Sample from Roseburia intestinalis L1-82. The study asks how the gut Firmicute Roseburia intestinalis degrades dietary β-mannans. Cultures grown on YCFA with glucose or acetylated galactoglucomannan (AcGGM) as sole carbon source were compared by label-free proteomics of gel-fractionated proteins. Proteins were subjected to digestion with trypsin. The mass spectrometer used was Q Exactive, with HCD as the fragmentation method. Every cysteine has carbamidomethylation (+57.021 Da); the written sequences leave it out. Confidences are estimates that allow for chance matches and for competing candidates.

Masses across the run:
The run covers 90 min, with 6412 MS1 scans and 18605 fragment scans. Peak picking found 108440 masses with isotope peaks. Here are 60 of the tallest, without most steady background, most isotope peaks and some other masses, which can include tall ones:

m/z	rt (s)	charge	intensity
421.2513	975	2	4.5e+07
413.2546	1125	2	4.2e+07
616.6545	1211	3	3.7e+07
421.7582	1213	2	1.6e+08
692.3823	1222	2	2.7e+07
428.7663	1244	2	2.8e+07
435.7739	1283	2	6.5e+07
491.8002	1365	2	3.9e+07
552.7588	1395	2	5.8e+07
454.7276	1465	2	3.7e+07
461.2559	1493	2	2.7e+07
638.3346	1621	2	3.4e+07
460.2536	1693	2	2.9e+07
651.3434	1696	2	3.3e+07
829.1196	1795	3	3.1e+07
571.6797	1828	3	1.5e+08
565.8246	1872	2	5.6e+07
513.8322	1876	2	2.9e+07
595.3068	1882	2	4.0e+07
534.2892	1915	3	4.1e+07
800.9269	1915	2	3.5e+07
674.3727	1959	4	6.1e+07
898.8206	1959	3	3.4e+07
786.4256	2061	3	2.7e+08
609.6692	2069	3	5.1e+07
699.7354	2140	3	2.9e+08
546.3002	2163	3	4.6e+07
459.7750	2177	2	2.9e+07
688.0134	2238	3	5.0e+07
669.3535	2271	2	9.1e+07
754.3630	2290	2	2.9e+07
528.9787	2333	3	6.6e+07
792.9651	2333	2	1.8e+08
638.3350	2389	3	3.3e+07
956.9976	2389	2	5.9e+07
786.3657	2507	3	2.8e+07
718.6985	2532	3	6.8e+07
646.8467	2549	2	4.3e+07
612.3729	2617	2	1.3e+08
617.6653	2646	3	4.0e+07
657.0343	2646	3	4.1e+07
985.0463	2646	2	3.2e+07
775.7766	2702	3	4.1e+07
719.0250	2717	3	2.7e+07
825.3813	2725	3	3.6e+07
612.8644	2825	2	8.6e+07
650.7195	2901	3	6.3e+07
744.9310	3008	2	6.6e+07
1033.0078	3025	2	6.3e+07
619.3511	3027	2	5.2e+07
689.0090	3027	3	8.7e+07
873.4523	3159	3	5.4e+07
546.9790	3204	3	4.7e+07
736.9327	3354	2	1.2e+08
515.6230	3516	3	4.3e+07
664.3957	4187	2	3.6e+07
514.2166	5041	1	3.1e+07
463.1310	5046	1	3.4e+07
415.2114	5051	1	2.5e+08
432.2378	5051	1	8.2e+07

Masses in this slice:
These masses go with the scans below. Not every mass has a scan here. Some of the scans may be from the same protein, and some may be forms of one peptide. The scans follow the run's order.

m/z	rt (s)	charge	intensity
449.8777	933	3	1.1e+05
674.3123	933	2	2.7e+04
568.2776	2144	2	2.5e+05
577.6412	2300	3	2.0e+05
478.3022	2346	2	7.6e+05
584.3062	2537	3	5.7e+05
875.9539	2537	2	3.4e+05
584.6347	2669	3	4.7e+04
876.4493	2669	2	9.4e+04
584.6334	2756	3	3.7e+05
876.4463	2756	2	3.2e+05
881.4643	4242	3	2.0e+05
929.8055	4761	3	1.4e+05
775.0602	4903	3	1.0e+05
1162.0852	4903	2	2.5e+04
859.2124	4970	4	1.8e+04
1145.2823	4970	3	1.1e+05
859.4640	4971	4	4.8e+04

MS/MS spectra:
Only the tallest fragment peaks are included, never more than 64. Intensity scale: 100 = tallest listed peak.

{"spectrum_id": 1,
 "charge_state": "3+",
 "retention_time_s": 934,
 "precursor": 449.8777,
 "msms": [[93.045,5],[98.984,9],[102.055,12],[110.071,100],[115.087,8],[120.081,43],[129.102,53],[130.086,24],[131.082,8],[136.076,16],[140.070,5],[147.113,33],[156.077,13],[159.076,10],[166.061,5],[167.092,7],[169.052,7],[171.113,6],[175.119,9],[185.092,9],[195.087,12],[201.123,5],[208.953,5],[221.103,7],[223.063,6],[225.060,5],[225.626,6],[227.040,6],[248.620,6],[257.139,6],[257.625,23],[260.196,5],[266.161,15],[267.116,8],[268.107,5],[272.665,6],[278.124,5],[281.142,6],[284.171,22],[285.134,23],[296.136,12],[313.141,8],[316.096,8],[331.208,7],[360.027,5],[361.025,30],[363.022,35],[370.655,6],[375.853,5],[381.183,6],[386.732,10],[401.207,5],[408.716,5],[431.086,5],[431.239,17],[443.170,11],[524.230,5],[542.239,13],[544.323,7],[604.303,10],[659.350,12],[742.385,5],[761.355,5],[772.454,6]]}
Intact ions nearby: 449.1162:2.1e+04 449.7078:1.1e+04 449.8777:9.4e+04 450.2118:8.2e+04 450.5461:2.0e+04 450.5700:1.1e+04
Identified fragments: immonium H 110.071 | y1-18 129.102 | immonium F 120.081 | y1 147.113 | y1-17 130.086 | int. FH 285.134 | y2 284.171 | y3 431.239 | y2-18 266.161 | b5 542.239 | int. GH 195.087 | y5 659.350 | b3 296.136 | b4 443.170 | b2 159.076 | a2 131.082 | int. GH-28 167.092 | y4 544.323 | int. FH-28 257.139 | y4^2+ 272.665 | b3-18 278.124 | y6-64 742.385 | b5-18 524.230
Candidates:
* TGHM[Oxidation]VM[Oxidation]DLFHK [0.99]
From: ABC transporter ATP-binding protein YknY (yknY_4, A0AAQ2Z7F8)

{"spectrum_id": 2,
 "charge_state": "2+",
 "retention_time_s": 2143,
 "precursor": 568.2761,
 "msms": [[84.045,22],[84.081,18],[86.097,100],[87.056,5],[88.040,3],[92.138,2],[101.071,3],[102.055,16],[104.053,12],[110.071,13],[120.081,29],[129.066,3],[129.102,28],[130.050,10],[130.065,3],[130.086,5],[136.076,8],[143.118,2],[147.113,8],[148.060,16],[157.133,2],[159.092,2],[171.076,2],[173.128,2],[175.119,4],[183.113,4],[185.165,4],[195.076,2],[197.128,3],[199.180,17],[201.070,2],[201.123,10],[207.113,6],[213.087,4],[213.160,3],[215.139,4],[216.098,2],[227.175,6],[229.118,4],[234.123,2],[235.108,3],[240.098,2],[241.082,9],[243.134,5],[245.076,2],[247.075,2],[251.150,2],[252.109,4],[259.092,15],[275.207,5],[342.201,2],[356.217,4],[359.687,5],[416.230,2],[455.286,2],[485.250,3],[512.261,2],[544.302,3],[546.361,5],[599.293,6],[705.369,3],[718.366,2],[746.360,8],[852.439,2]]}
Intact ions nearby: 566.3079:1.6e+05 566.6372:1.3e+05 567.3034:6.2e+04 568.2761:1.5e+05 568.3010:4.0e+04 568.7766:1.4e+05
Identified fragments: immonium L/I 86.097 | immonium F 120.081 | immonium E-18 84.045 | y1 148.060 | immonium E 102.055 | y2-18 259.092 | immonium H 110.071 | y1-18 130.050 | b6 746.360 | b5 599.293 | a2 207.113 | immonium N 87.056 | int. IE 243.134 | int. IE-28 215.139 | int. HN 252.109 | b4 485.250 | b2 235.108 | b4-18^2+ 234.123 | int. IH 251.150 | int. FIHN 512.261 | a6 718.366
Candidates:
* SFIHNFIEE [0.98]
From: Ribonuclease HII (rnhB, A0AAQ2UDH7)

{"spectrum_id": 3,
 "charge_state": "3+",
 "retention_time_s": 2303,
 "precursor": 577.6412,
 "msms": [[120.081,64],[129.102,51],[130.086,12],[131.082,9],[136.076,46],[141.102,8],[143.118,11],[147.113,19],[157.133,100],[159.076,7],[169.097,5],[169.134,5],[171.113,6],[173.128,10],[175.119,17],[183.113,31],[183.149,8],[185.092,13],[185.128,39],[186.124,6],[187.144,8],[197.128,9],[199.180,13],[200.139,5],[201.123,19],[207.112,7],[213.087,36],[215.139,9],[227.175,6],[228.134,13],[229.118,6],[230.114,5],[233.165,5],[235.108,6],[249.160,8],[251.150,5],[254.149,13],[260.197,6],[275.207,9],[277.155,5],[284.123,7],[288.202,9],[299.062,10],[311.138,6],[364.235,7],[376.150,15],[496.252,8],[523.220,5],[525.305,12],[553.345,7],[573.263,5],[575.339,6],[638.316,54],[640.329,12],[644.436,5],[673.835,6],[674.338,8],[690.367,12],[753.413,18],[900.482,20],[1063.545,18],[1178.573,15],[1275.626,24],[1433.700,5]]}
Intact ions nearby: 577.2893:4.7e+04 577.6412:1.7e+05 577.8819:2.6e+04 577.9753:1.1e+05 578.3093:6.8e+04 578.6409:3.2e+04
Identified fragments: a2 157.133 | immonium F 120.081 | y10^2+ 638.316 | y1-18 129.102 | immonium Y 136.076 | b2 185.128 | int. PD 213.087 | int. IS-18 183.113 | y10 1275.626 | y7 900.482 | int. IS 201.123 | y1 147.113 | y6 753.413 | y8 1063.545 | int. PDY 376.150 | y9 1178.573 | y4-18^2+ 254.149 | int. PD-28 185.092 | int. II-28 199.180 | y4 525.305 | y1-17 130.086 | y5 640.329 | int. IS-28 173.128 | y2 275.207 | int. SA-28 131.082 | int. AP-28 141.102 | y11^2+ isotope 674.338 | int. APD 284.123 | int. SA 159.076 | y11^2+ 673.835 | int. YF 311.138 | int. II 227.175 | int. LD 229.118 | int. AP 169.097 | int. PDYF 523.220 | y12 1433.700
Candidates:
* AIISAPDYFLDSYKK [0.99]
From: Response regulator (RIL182_00355, C7GFW2)

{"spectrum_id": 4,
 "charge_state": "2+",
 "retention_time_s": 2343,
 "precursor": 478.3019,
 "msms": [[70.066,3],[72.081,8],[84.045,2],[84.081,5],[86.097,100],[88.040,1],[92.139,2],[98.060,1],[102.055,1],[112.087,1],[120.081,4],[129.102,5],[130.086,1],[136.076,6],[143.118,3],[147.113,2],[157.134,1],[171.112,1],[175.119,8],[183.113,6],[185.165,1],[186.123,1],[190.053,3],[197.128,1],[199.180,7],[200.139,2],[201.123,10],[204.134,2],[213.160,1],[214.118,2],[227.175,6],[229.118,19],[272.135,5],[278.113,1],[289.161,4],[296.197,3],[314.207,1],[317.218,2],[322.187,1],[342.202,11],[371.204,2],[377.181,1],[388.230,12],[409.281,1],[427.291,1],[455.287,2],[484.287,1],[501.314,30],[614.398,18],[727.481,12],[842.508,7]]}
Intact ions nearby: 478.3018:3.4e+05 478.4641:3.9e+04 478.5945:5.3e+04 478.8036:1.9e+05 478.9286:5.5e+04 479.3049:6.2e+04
Identified fragments: immonium L/I 86.097 | y4 501.314 | b2 229.118 | y5 614.398 | y3 388.230 | y6 727.481 | b3 342.202 | a2 201.123 | y1 175.119 | immonium V 72.081 | int. LL-28 199.180 | y7 842.508 | int. LL 227.175 | y2-17 272.135 | y2 289.161 | b4 455.287 | int. VN 214.118 | y3-17 371.204 | int. LV-28 185.165 | a3 314.207 | y4-17 484.287 | immonium D 88.040 | immonium R-17 112.087 | int. LV 213.160 | a4 427.291 | int. VN-28 186.123
Candidates:
* LDLLLVNR [0.99]
From: Hemolysin A (tlyA, A0AAQ2UE94)

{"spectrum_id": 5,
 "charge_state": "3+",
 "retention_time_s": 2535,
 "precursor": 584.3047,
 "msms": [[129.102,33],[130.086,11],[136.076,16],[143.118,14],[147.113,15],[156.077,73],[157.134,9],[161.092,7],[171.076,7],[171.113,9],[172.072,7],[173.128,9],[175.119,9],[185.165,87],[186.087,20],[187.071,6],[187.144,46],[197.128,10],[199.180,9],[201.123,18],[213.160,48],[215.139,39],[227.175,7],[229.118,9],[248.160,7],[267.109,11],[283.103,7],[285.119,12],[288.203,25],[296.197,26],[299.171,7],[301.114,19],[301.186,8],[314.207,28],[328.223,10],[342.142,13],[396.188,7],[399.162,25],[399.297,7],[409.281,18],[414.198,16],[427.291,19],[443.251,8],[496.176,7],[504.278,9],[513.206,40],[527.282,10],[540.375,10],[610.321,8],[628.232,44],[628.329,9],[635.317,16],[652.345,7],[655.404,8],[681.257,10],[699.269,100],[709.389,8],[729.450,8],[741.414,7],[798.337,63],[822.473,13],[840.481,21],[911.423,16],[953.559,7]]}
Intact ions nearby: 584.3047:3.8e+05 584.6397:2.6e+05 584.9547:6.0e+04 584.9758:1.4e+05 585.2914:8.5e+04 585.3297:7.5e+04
Identified fragments: y7 699.269 | a2 185.165 | y1 156.077 | y8 798.337 | b2 213.160 | int. TL-28 187.144 | y6 628.232 | y5 513.206 | int. TL 215.139 | b3 314.207 | b3-18 296.197 | y4 399.162 | b8 840.481 | int. GQ 186.087 | b4 427.291 | int. DGQ 301.114 | int. VT 201.123 | b4-18 409.281 | int. LDGQ 414.198 | y9 911.423 | int. VA-28 143.118 | y3 342.142 | b8-18 822.473 | y2 285.119 | y2-18 267.109 | b5 540.375 | int. TLL 328.223 | y7-18 681.257 | int. TL-18 197.128 | int. VT-28 173.128 | int. VA 171.113 | int. LD 229.118 | int. LL-28 199.180 | b6 655.404 | int. TLLD 443.251 | int. LL 227.175 | int. GQI 299.171 | b9 953.559 | y5-17 496.176 | int. NG 172.072 | a4 399.297 | int. AD 187.071
Candidates:
* IVTLLDGQIVADNGGEH [0.99]
From: ABC transporter ATP-binding protein YknY (yknY_4, A0AAQ2Z7F8)

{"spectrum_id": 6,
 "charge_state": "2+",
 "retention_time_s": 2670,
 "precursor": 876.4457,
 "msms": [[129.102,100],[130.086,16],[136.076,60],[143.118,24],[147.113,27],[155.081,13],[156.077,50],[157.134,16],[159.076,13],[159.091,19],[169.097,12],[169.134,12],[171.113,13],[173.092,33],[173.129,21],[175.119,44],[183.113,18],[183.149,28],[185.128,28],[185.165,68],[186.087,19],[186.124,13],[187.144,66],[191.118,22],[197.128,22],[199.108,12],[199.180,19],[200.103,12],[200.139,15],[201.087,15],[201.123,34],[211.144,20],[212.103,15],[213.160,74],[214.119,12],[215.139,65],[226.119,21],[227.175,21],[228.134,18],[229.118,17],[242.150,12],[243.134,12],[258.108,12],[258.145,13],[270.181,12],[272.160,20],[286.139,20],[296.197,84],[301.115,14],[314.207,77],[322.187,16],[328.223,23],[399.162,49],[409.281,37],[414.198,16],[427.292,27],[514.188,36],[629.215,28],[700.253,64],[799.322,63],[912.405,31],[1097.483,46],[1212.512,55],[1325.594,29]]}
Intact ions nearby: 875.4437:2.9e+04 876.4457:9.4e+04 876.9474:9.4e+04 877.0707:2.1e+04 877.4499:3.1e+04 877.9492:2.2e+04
Against scan 5, the neutral mass is about 0.98 Da heavier. The peaks in common include that scan's b2, b3, b4, y1 and y4. Shifted by that mass: scan 5's y5 to 514.188, y6 to 629.215, y7 to 700.253, y8 to 799.322, y9 to 912.405.
Identified fragments: b3-18 296.197 | b3 314.207 | b2 213.160 | a2 185.165 | int. TL-28 187.144 | int. TL 215.139 | y7 700.253 | y8 799.322 | y12 1212.512 | y1 156.077 | y4 399.162 | y11 1097.483 | b4-18 409.281 | y5 514.188 | int. VT 201.123 | y9 912.405 | y13 1325.594 | y6 629.215 | b4 427.292 | int. VA-28 143.118 | int. TLL 328.223 | int. TL-18 197.128 | int. VT-28 173.129 | int. LL 227.175 | int. LDG 286.139 | int. GQ 186.087 | int. LL-28 199.180 | int. VT-18 183.113 | int. LD 229.118 | int. LDGQ 414.198 | int. DGQ 301.115 | int. VA 171.113 | int. QI 242.150
Candidates:
* IVTLLDGQIVADN[Deamidated]GGEH [0.99]
From: ABC transporter ATP-binding protein YknY (yknY_4, A0AAQ2Z7F8)

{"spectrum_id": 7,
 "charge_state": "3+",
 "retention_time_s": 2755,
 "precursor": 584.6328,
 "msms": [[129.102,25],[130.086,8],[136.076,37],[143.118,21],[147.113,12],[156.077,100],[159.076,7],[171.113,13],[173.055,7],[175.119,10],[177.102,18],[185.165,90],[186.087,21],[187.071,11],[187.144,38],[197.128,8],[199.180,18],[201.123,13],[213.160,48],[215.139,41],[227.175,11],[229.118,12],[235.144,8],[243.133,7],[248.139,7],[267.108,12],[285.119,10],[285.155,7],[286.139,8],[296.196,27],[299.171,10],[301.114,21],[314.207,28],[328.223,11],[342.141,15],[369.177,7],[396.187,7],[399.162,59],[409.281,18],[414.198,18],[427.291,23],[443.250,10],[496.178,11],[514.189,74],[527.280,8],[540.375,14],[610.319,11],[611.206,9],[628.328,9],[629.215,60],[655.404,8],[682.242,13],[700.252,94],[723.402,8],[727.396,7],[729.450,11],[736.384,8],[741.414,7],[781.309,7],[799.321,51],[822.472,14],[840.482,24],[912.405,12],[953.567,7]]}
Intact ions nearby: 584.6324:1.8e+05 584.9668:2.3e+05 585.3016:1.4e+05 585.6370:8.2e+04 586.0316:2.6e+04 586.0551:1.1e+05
Same neutral mass as scan 6, at another charge. Recurring here: that scan's b4, y1, y4, y5, y6, y7, y8 and y9.
Identified fragments: y1 156.077 | y7 700.252 | a2 185.165 | y5 514.189 | y6 629.215 | y4 399.162 | y8 799.321 | b2 213.160 | int. TL 215.139 | int. TL-28 187.144 | b3 314.207 | b3-18 296.196 | b8 840.482 | b4 427.291 | int. DGQ 301.114 | int. VA-28 143.118 | int. GQ 186.087 | b4-18 409.281 | int. LL-28 199.180 | int. LDGQ 414.198 | y3 342.141 | b5 540.375 | b8-18 822.472 | y7-18 682.242 | int. VT 201.123 | int. VA 171.113 | y9 912.405 | int. LD 229.118 | y2-18 267.108 | int. LL 227.175 | y5-18 496.178 | int. AD 187.071 | int. TLL 328.223 | int. GQI 299.171 | y2 285.119 | int. TLLD 443.250 | y6-18 611.206 | int. LDG 286.139 | int. TL-18 197.128 | b6 655.404 | int. DG 173.055 | b9 953.567 | int. AD-28 159.076 | y8-18 781.309
Candidates:
* IVTLLDGQIVADN[Deamidated]GGEH [0.99]
From: ABC transporter ATP-binding protein YknY (yknY_4, A0AAQ2Z7F8)

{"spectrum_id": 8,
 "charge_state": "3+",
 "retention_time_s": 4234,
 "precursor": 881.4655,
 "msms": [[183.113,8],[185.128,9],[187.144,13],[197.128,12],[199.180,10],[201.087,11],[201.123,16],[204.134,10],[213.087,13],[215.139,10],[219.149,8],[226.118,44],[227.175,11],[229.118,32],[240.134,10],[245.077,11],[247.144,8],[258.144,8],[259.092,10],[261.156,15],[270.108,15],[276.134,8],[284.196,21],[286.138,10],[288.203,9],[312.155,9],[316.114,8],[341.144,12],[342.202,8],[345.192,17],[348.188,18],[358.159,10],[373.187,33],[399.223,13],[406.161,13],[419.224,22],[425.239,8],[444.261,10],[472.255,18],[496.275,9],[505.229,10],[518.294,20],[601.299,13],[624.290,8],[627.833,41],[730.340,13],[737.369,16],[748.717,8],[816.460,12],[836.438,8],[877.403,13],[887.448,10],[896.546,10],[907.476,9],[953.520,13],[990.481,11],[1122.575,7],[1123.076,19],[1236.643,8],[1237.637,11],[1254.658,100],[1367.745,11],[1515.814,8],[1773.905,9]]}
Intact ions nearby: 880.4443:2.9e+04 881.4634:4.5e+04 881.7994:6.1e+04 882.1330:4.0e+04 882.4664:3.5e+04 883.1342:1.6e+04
Identified fragments: y13 1254.658 | int. PGA 226.118 | y13^2+ 627.833 | int. PGAF 373.187 | y5 419.224 | b3 284.196 | y6 518.294 | y22^2+ isotope 1123.076 | int. PGAFV 472.255 | y4 348.188 | int. DPG 270.108 | y3 261.156 | y10 953.520 | int. PGAFVE 601.299 | b4 399.223 | int. EEF 406.161 | y9 816.460 | int. DPGA 341.144 | y14 1367.745 | y13-17 1237.637 | int. VEE 358.159 | int. FVEE 505.229 | int. VAS-18 240.134 | y2 204.134 | b5 496.275 | int. PGFHNA 624.290 | int. GAF 276.134 | int. LLD 342.202 | y24^2+ 1236.643 | int. VAS 258.144 | y22^2+ 1122.575
Candidates:
* GLLDPGAFVEEFLPGFHNAIVASGGK [0.99]
From: Beta-lactamase (estB_1, C7GF27)

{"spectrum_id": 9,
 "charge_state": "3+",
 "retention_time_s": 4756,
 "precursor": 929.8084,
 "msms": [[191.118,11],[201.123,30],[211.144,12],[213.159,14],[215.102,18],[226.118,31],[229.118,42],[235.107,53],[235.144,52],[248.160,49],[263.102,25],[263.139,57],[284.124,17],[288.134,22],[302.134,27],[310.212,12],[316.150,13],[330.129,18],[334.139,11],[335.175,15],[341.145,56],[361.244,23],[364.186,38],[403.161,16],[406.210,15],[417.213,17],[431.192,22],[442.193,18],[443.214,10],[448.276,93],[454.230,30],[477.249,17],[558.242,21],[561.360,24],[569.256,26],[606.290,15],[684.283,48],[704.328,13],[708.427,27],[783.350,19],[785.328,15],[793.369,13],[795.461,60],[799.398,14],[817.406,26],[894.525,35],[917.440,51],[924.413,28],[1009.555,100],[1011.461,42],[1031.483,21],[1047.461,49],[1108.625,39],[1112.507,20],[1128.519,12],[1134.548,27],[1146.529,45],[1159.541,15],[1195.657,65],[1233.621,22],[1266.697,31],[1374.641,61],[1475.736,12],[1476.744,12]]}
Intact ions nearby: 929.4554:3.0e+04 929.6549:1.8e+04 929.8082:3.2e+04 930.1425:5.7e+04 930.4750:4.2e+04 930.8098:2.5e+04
Identified fragments: y9 1009.555 | y4 448.276 | y11 1195.657 | b12 1374.641 | y7 795.461 | b2 263.139 | int. PQD 341.145 | int. SF 235.107 | a2 235.144 | y2 248.160 | b9 1047.461 | int. PQDIDD 684.283 | b10 1146.529 | int. DI 229.118 | y10 1108.625 | b3 364.186 | y8 894.525 | y12 1266.697 | int. PQ 226.118 | int. PQDI 454.230 | int. VT 201.123 | y6 708.427 | int. SVD 302.134 | b7 817.406 | int. PQDID 569.256 | int. DF 263.102 | y5 561.360 | y3 361.244 | int. DDV 330.129 | int. TPQD 442.193 | int. DV 215.102 | int. SVD-18 284.124 | int. VL 213.159 | b7-18 799.398 | b6 704.328 | b10-18 1128.519 | int. DFA 334.139 | int. IDDV 443.214
Candidates:
* YVTPQDIDDVLDFASVDVSFISLTK [0.99]
From: Hemolysin A (tlyA, A0AAQ2UE94)

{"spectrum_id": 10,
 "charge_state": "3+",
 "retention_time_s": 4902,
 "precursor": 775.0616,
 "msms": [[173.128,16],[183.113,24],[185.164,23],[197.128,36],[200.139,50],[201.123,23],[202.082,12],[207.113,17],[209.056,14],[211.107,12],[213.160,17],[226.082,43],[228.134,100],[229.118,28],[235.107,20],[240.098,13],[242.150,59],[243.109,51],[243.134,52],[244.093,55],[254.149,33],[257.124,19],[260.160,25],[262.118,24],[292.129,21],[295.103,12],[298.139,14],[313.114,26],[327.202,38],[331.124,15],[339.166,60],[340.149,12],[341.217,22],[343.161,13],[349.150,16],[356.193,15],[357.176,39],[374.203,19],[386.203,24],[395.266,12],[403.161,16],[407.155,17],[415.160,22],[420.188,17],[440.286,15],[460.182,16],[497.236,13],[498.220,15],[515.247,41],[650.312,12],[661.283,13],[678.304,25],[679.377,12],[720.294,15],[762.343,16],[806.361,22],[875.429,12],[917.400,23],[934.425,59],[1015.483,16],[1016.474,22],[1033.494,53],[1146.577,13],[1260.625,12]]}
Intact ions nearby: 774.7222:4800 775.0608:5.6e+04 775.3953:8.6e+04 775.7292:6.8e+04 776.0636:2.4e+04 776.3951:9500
Identified fragments: b8 934.425 | y2-18 242.150 | b9 1033.494 | y2-17 243.134 | b5 515.247 | y3-17 357.176 | int. VIN 327.202 | b3-18 254.149 | int. ENS-18 313.114 | b6 678.304 | y2 260.160 | b4 386.203 | b8-17 917.400 | int. QVI 341.217 | b7 806.361 | b9-17 1016.474 | y3 374.203 | int. YQQ 420.188 | int. NEY 407.155 | int. NSF 349.150 | b9-18 1015.483 | b5-17 498.220 | int. VINL 440.286 | y3-18 356.193 | int. ENS 331.124 | b6-17 661.283 | b10 1146.577 | b5-18 497.236 | int. VEN 343.161 | b11 1260.625 | a6 650.312
Candidates:
* ASLNEYQQVINLVENSFNQI [0.99]
From: Response regulator (RIL182_00355, C7GFW2)

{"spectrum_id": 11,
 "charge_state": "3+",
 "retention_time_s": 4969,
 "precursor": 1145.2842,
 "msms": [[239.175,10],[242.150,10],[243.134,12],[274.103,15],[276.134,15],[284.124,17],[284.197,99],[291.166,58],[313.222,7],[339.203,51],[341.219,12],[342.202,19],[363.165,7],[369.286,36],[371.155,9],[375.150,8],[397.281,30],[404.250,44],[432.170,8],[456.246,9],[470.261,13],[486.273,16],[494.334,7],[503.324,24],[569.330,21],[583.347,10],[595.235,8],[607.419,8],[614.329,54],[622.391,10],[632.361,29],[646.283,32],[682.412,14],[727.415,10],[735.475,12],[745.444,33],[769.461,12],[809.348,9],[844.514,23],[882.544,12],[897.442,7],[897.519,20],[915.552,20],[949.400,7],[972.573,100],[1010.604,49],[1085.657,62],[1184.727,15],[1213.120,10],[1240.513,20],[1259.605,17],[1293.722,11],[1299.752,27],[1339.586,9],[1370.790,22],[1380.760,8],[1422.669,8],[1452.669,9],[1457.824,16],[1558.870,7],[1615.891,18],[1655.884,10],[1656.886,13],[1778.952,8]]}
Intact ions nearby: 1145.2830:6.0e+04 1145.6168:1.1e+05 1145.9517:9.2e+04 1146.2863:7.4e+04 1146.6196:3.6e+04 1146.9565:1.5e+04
Identified fragments: y10 972.573 | b3 284.197 | y11 1085.657 | y3 291.166 | int. PLQFQ 614.329 | int. PLQ 339.203 | b9 1010.604 | y4 404.250 | a4 369.286 | y7 745.444 | int. PGESFQ 646.283 | b4 397.281 | y6 632.361 | y13 1299.752 | y5 503.324 | y8 844.514 | y14 1370.790 | y9 915.552 | int. VIE 342.202 | y17 1615.891 | int. PGE 284.124 | y15 1457.824 | int. PLQF 486.273 | int. GES 274.103 | int. QF 276.134 | y12 1184.727 | b15 isotope 1656.886 | int. IE 243.134 | b7 735.475 | b8 882.544 | int. VLGA 341.219 | b12 1293.722 | b15 1655.884 | int. LQ 242.150 | int. PGES 371.155 | y18 1778.952 | b6 607.419 | b13 1380.760 | int. TSAD 375.150 | b5 494.334 | int. SFQ 363.165 | y16 1558.870
Candidates:
* LGLIPLQFQPGESFQYGTSADVLGAVIEVISGK [0.99]
From: Beta-lactamase (estB_1, C7GF27)

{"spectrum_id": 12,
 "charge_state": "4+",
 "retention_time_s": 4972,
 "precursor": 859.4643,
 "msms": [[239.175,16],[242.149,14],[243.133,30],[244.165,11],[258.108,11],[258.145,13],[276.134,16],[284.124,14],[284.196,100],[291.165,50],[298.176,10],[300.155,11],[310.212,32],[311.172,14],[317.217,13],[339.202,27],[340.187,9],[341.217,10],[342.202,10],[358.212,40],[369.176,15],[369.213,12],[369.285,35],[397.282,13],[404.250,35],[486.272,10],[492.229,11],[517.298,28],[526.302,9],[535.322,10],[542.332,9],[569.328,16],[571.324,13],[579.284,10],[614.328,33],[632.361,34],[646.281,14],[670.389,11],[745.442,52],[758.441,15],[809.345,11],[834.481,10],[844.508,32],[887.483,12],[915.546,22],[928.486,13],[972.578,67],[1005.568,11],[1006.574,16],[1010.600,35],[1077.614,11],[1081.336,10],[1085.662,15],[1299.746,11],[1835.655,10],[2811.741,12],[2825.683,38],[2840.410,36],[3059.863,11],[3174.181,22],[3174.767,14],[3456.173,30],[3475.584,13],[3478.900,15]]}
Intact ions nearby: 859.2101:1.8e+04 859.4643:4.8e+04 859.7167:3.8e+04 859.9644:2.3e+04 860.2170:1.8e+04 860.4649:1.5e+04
Identified fragments: b3 284.196 | y10 972.578 | y7 745.442 | y3 291.165 | b9 1010.600 | y4 404.250 | a4 369.285 | y6 632.361 | int. PLQFQ 614.328 | y8 844.508 | int. PLQ 339.202 | y9 915.546 | y11 1085.662 | int. PGE 284.124 | int. LGA 242.149 | int. PGESFQ 646.281 | b4 397.282 | int. ISG 258.145 | y13 1299.746 | int. VLGA 341.217 | int. VIE 342.202 | int. PLQF 486.272
Candidates:
* LGLIPLQFQPGESFQYGTSADVLGAVIEVISGK via the M+1 peak [0.85]
From: Beta-lactamase (estB_1, C7GF27)

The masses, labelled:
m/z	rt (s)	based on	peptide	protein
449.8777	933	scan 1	TGHM[Oxidation]VM[Oxidation]DLFHK	ABC transporter ATP-binding protein YknY (A0AAQ2Z7F8)
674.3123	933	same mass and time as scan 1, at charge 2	TGHM[Oxidation]VM[Oxidation]DLFHK	ABC transporter ATP-binding protein YknY (A0AAQ2Z7F8)
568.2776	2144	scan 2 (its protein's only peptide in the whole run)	SFIHNFIEE	rnhB (rests on one peptide)
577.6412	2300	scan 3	AIISAPDYFLDSYKK	Response regulator (C7GFW2)
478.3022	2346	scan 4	LDLLLVNR	tlyA
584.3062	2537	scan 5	IVTLLDGQIVADNGGEH	ABC transporter ATP-binding protein YknY (A0AAQ2Z7F8)
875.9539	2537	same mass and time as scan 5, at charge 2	IVTLLDGQIVADNGGEH	ABC transporter ATP-binding protein YknY (A0AAQ2Z7F8)
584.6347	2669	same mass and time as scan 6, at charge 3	IVTLLDGQIVADN[Deamidated]GGEH	ABC transporter ATP-binding protein YknY (A0AAQ2Z7F8)
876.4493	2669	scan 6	IVTLLDGQIVADN[Deamidated]GGEH	ABC transporter ATP-binding protein YknY (A0AAQ2Z7F8)
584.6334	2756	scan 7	IVTLLDGQIVADN[Deamidated]GGEH	ABC transporter ATP-binding protein YknY (A0AAQ2Z7F8)
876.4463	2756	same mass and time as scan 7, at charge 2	IVTLLDGQIVADN[Deamidated]GGEH	ABC transporter ATP-binding protein YknY (A0AAQ2Z7F8)
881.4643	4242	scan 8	GLLDPGAFVEEFLPGFHNAIVASGGK	Beta-lactamase (C7GF27)
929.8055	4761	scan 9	YVTPQDIDDVLDFASVDVSFISLTK	tlyA
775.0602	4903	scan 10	ASLNEYQQVINLVENSFNQI	Response regulator (C7GFW2)
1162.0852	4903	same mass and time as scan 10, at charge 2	ASLNEYQQVINLVENSFNQI	Response regulator (C7GFW2)
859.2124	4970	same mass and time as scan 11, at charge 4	LGLIPLQFQPGESFQYGTSADVLGAVIEVISGK	Beta-lactamase (C7GF27)
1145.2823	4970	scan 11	LGLIPLQFQPGESFQYGTSADVLGAVIEVISGK	Beta-lactamase (C7GF27)
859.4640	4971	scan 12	LGLIPLQFQPGESFQYGTSADVLGAVIEVISGK via the M+1 peak	Beta-lactamase (C7GF27)

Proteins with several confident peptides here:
- Scans 1, 5, 6 and 7: 2 peptides of ABC transporter ATP-binding protein YknY (yknY_4, A0AAQ2Z7F8). These scans cover residues 181-191 and 216-232 of its 232 residues.
- Scans 3 and 10: 2 peptides of Response regulator (RIL182_00355, C7GFW2). These scans cover residues 212-226 and 303-322 of its 322 residues.
- Scans 4 and 9: 2 peptides of Hemolysin A (tlyA, A0AAQ2UE94). These scans cover residues 5-12 and 135-159 of its 270 residues.
- Scans 8, 11 and 12: 2 peptides of Beta-lactamase (estB_1, C7GF27). These scans cover residues 78-103 and 163-195 of its 397 residues.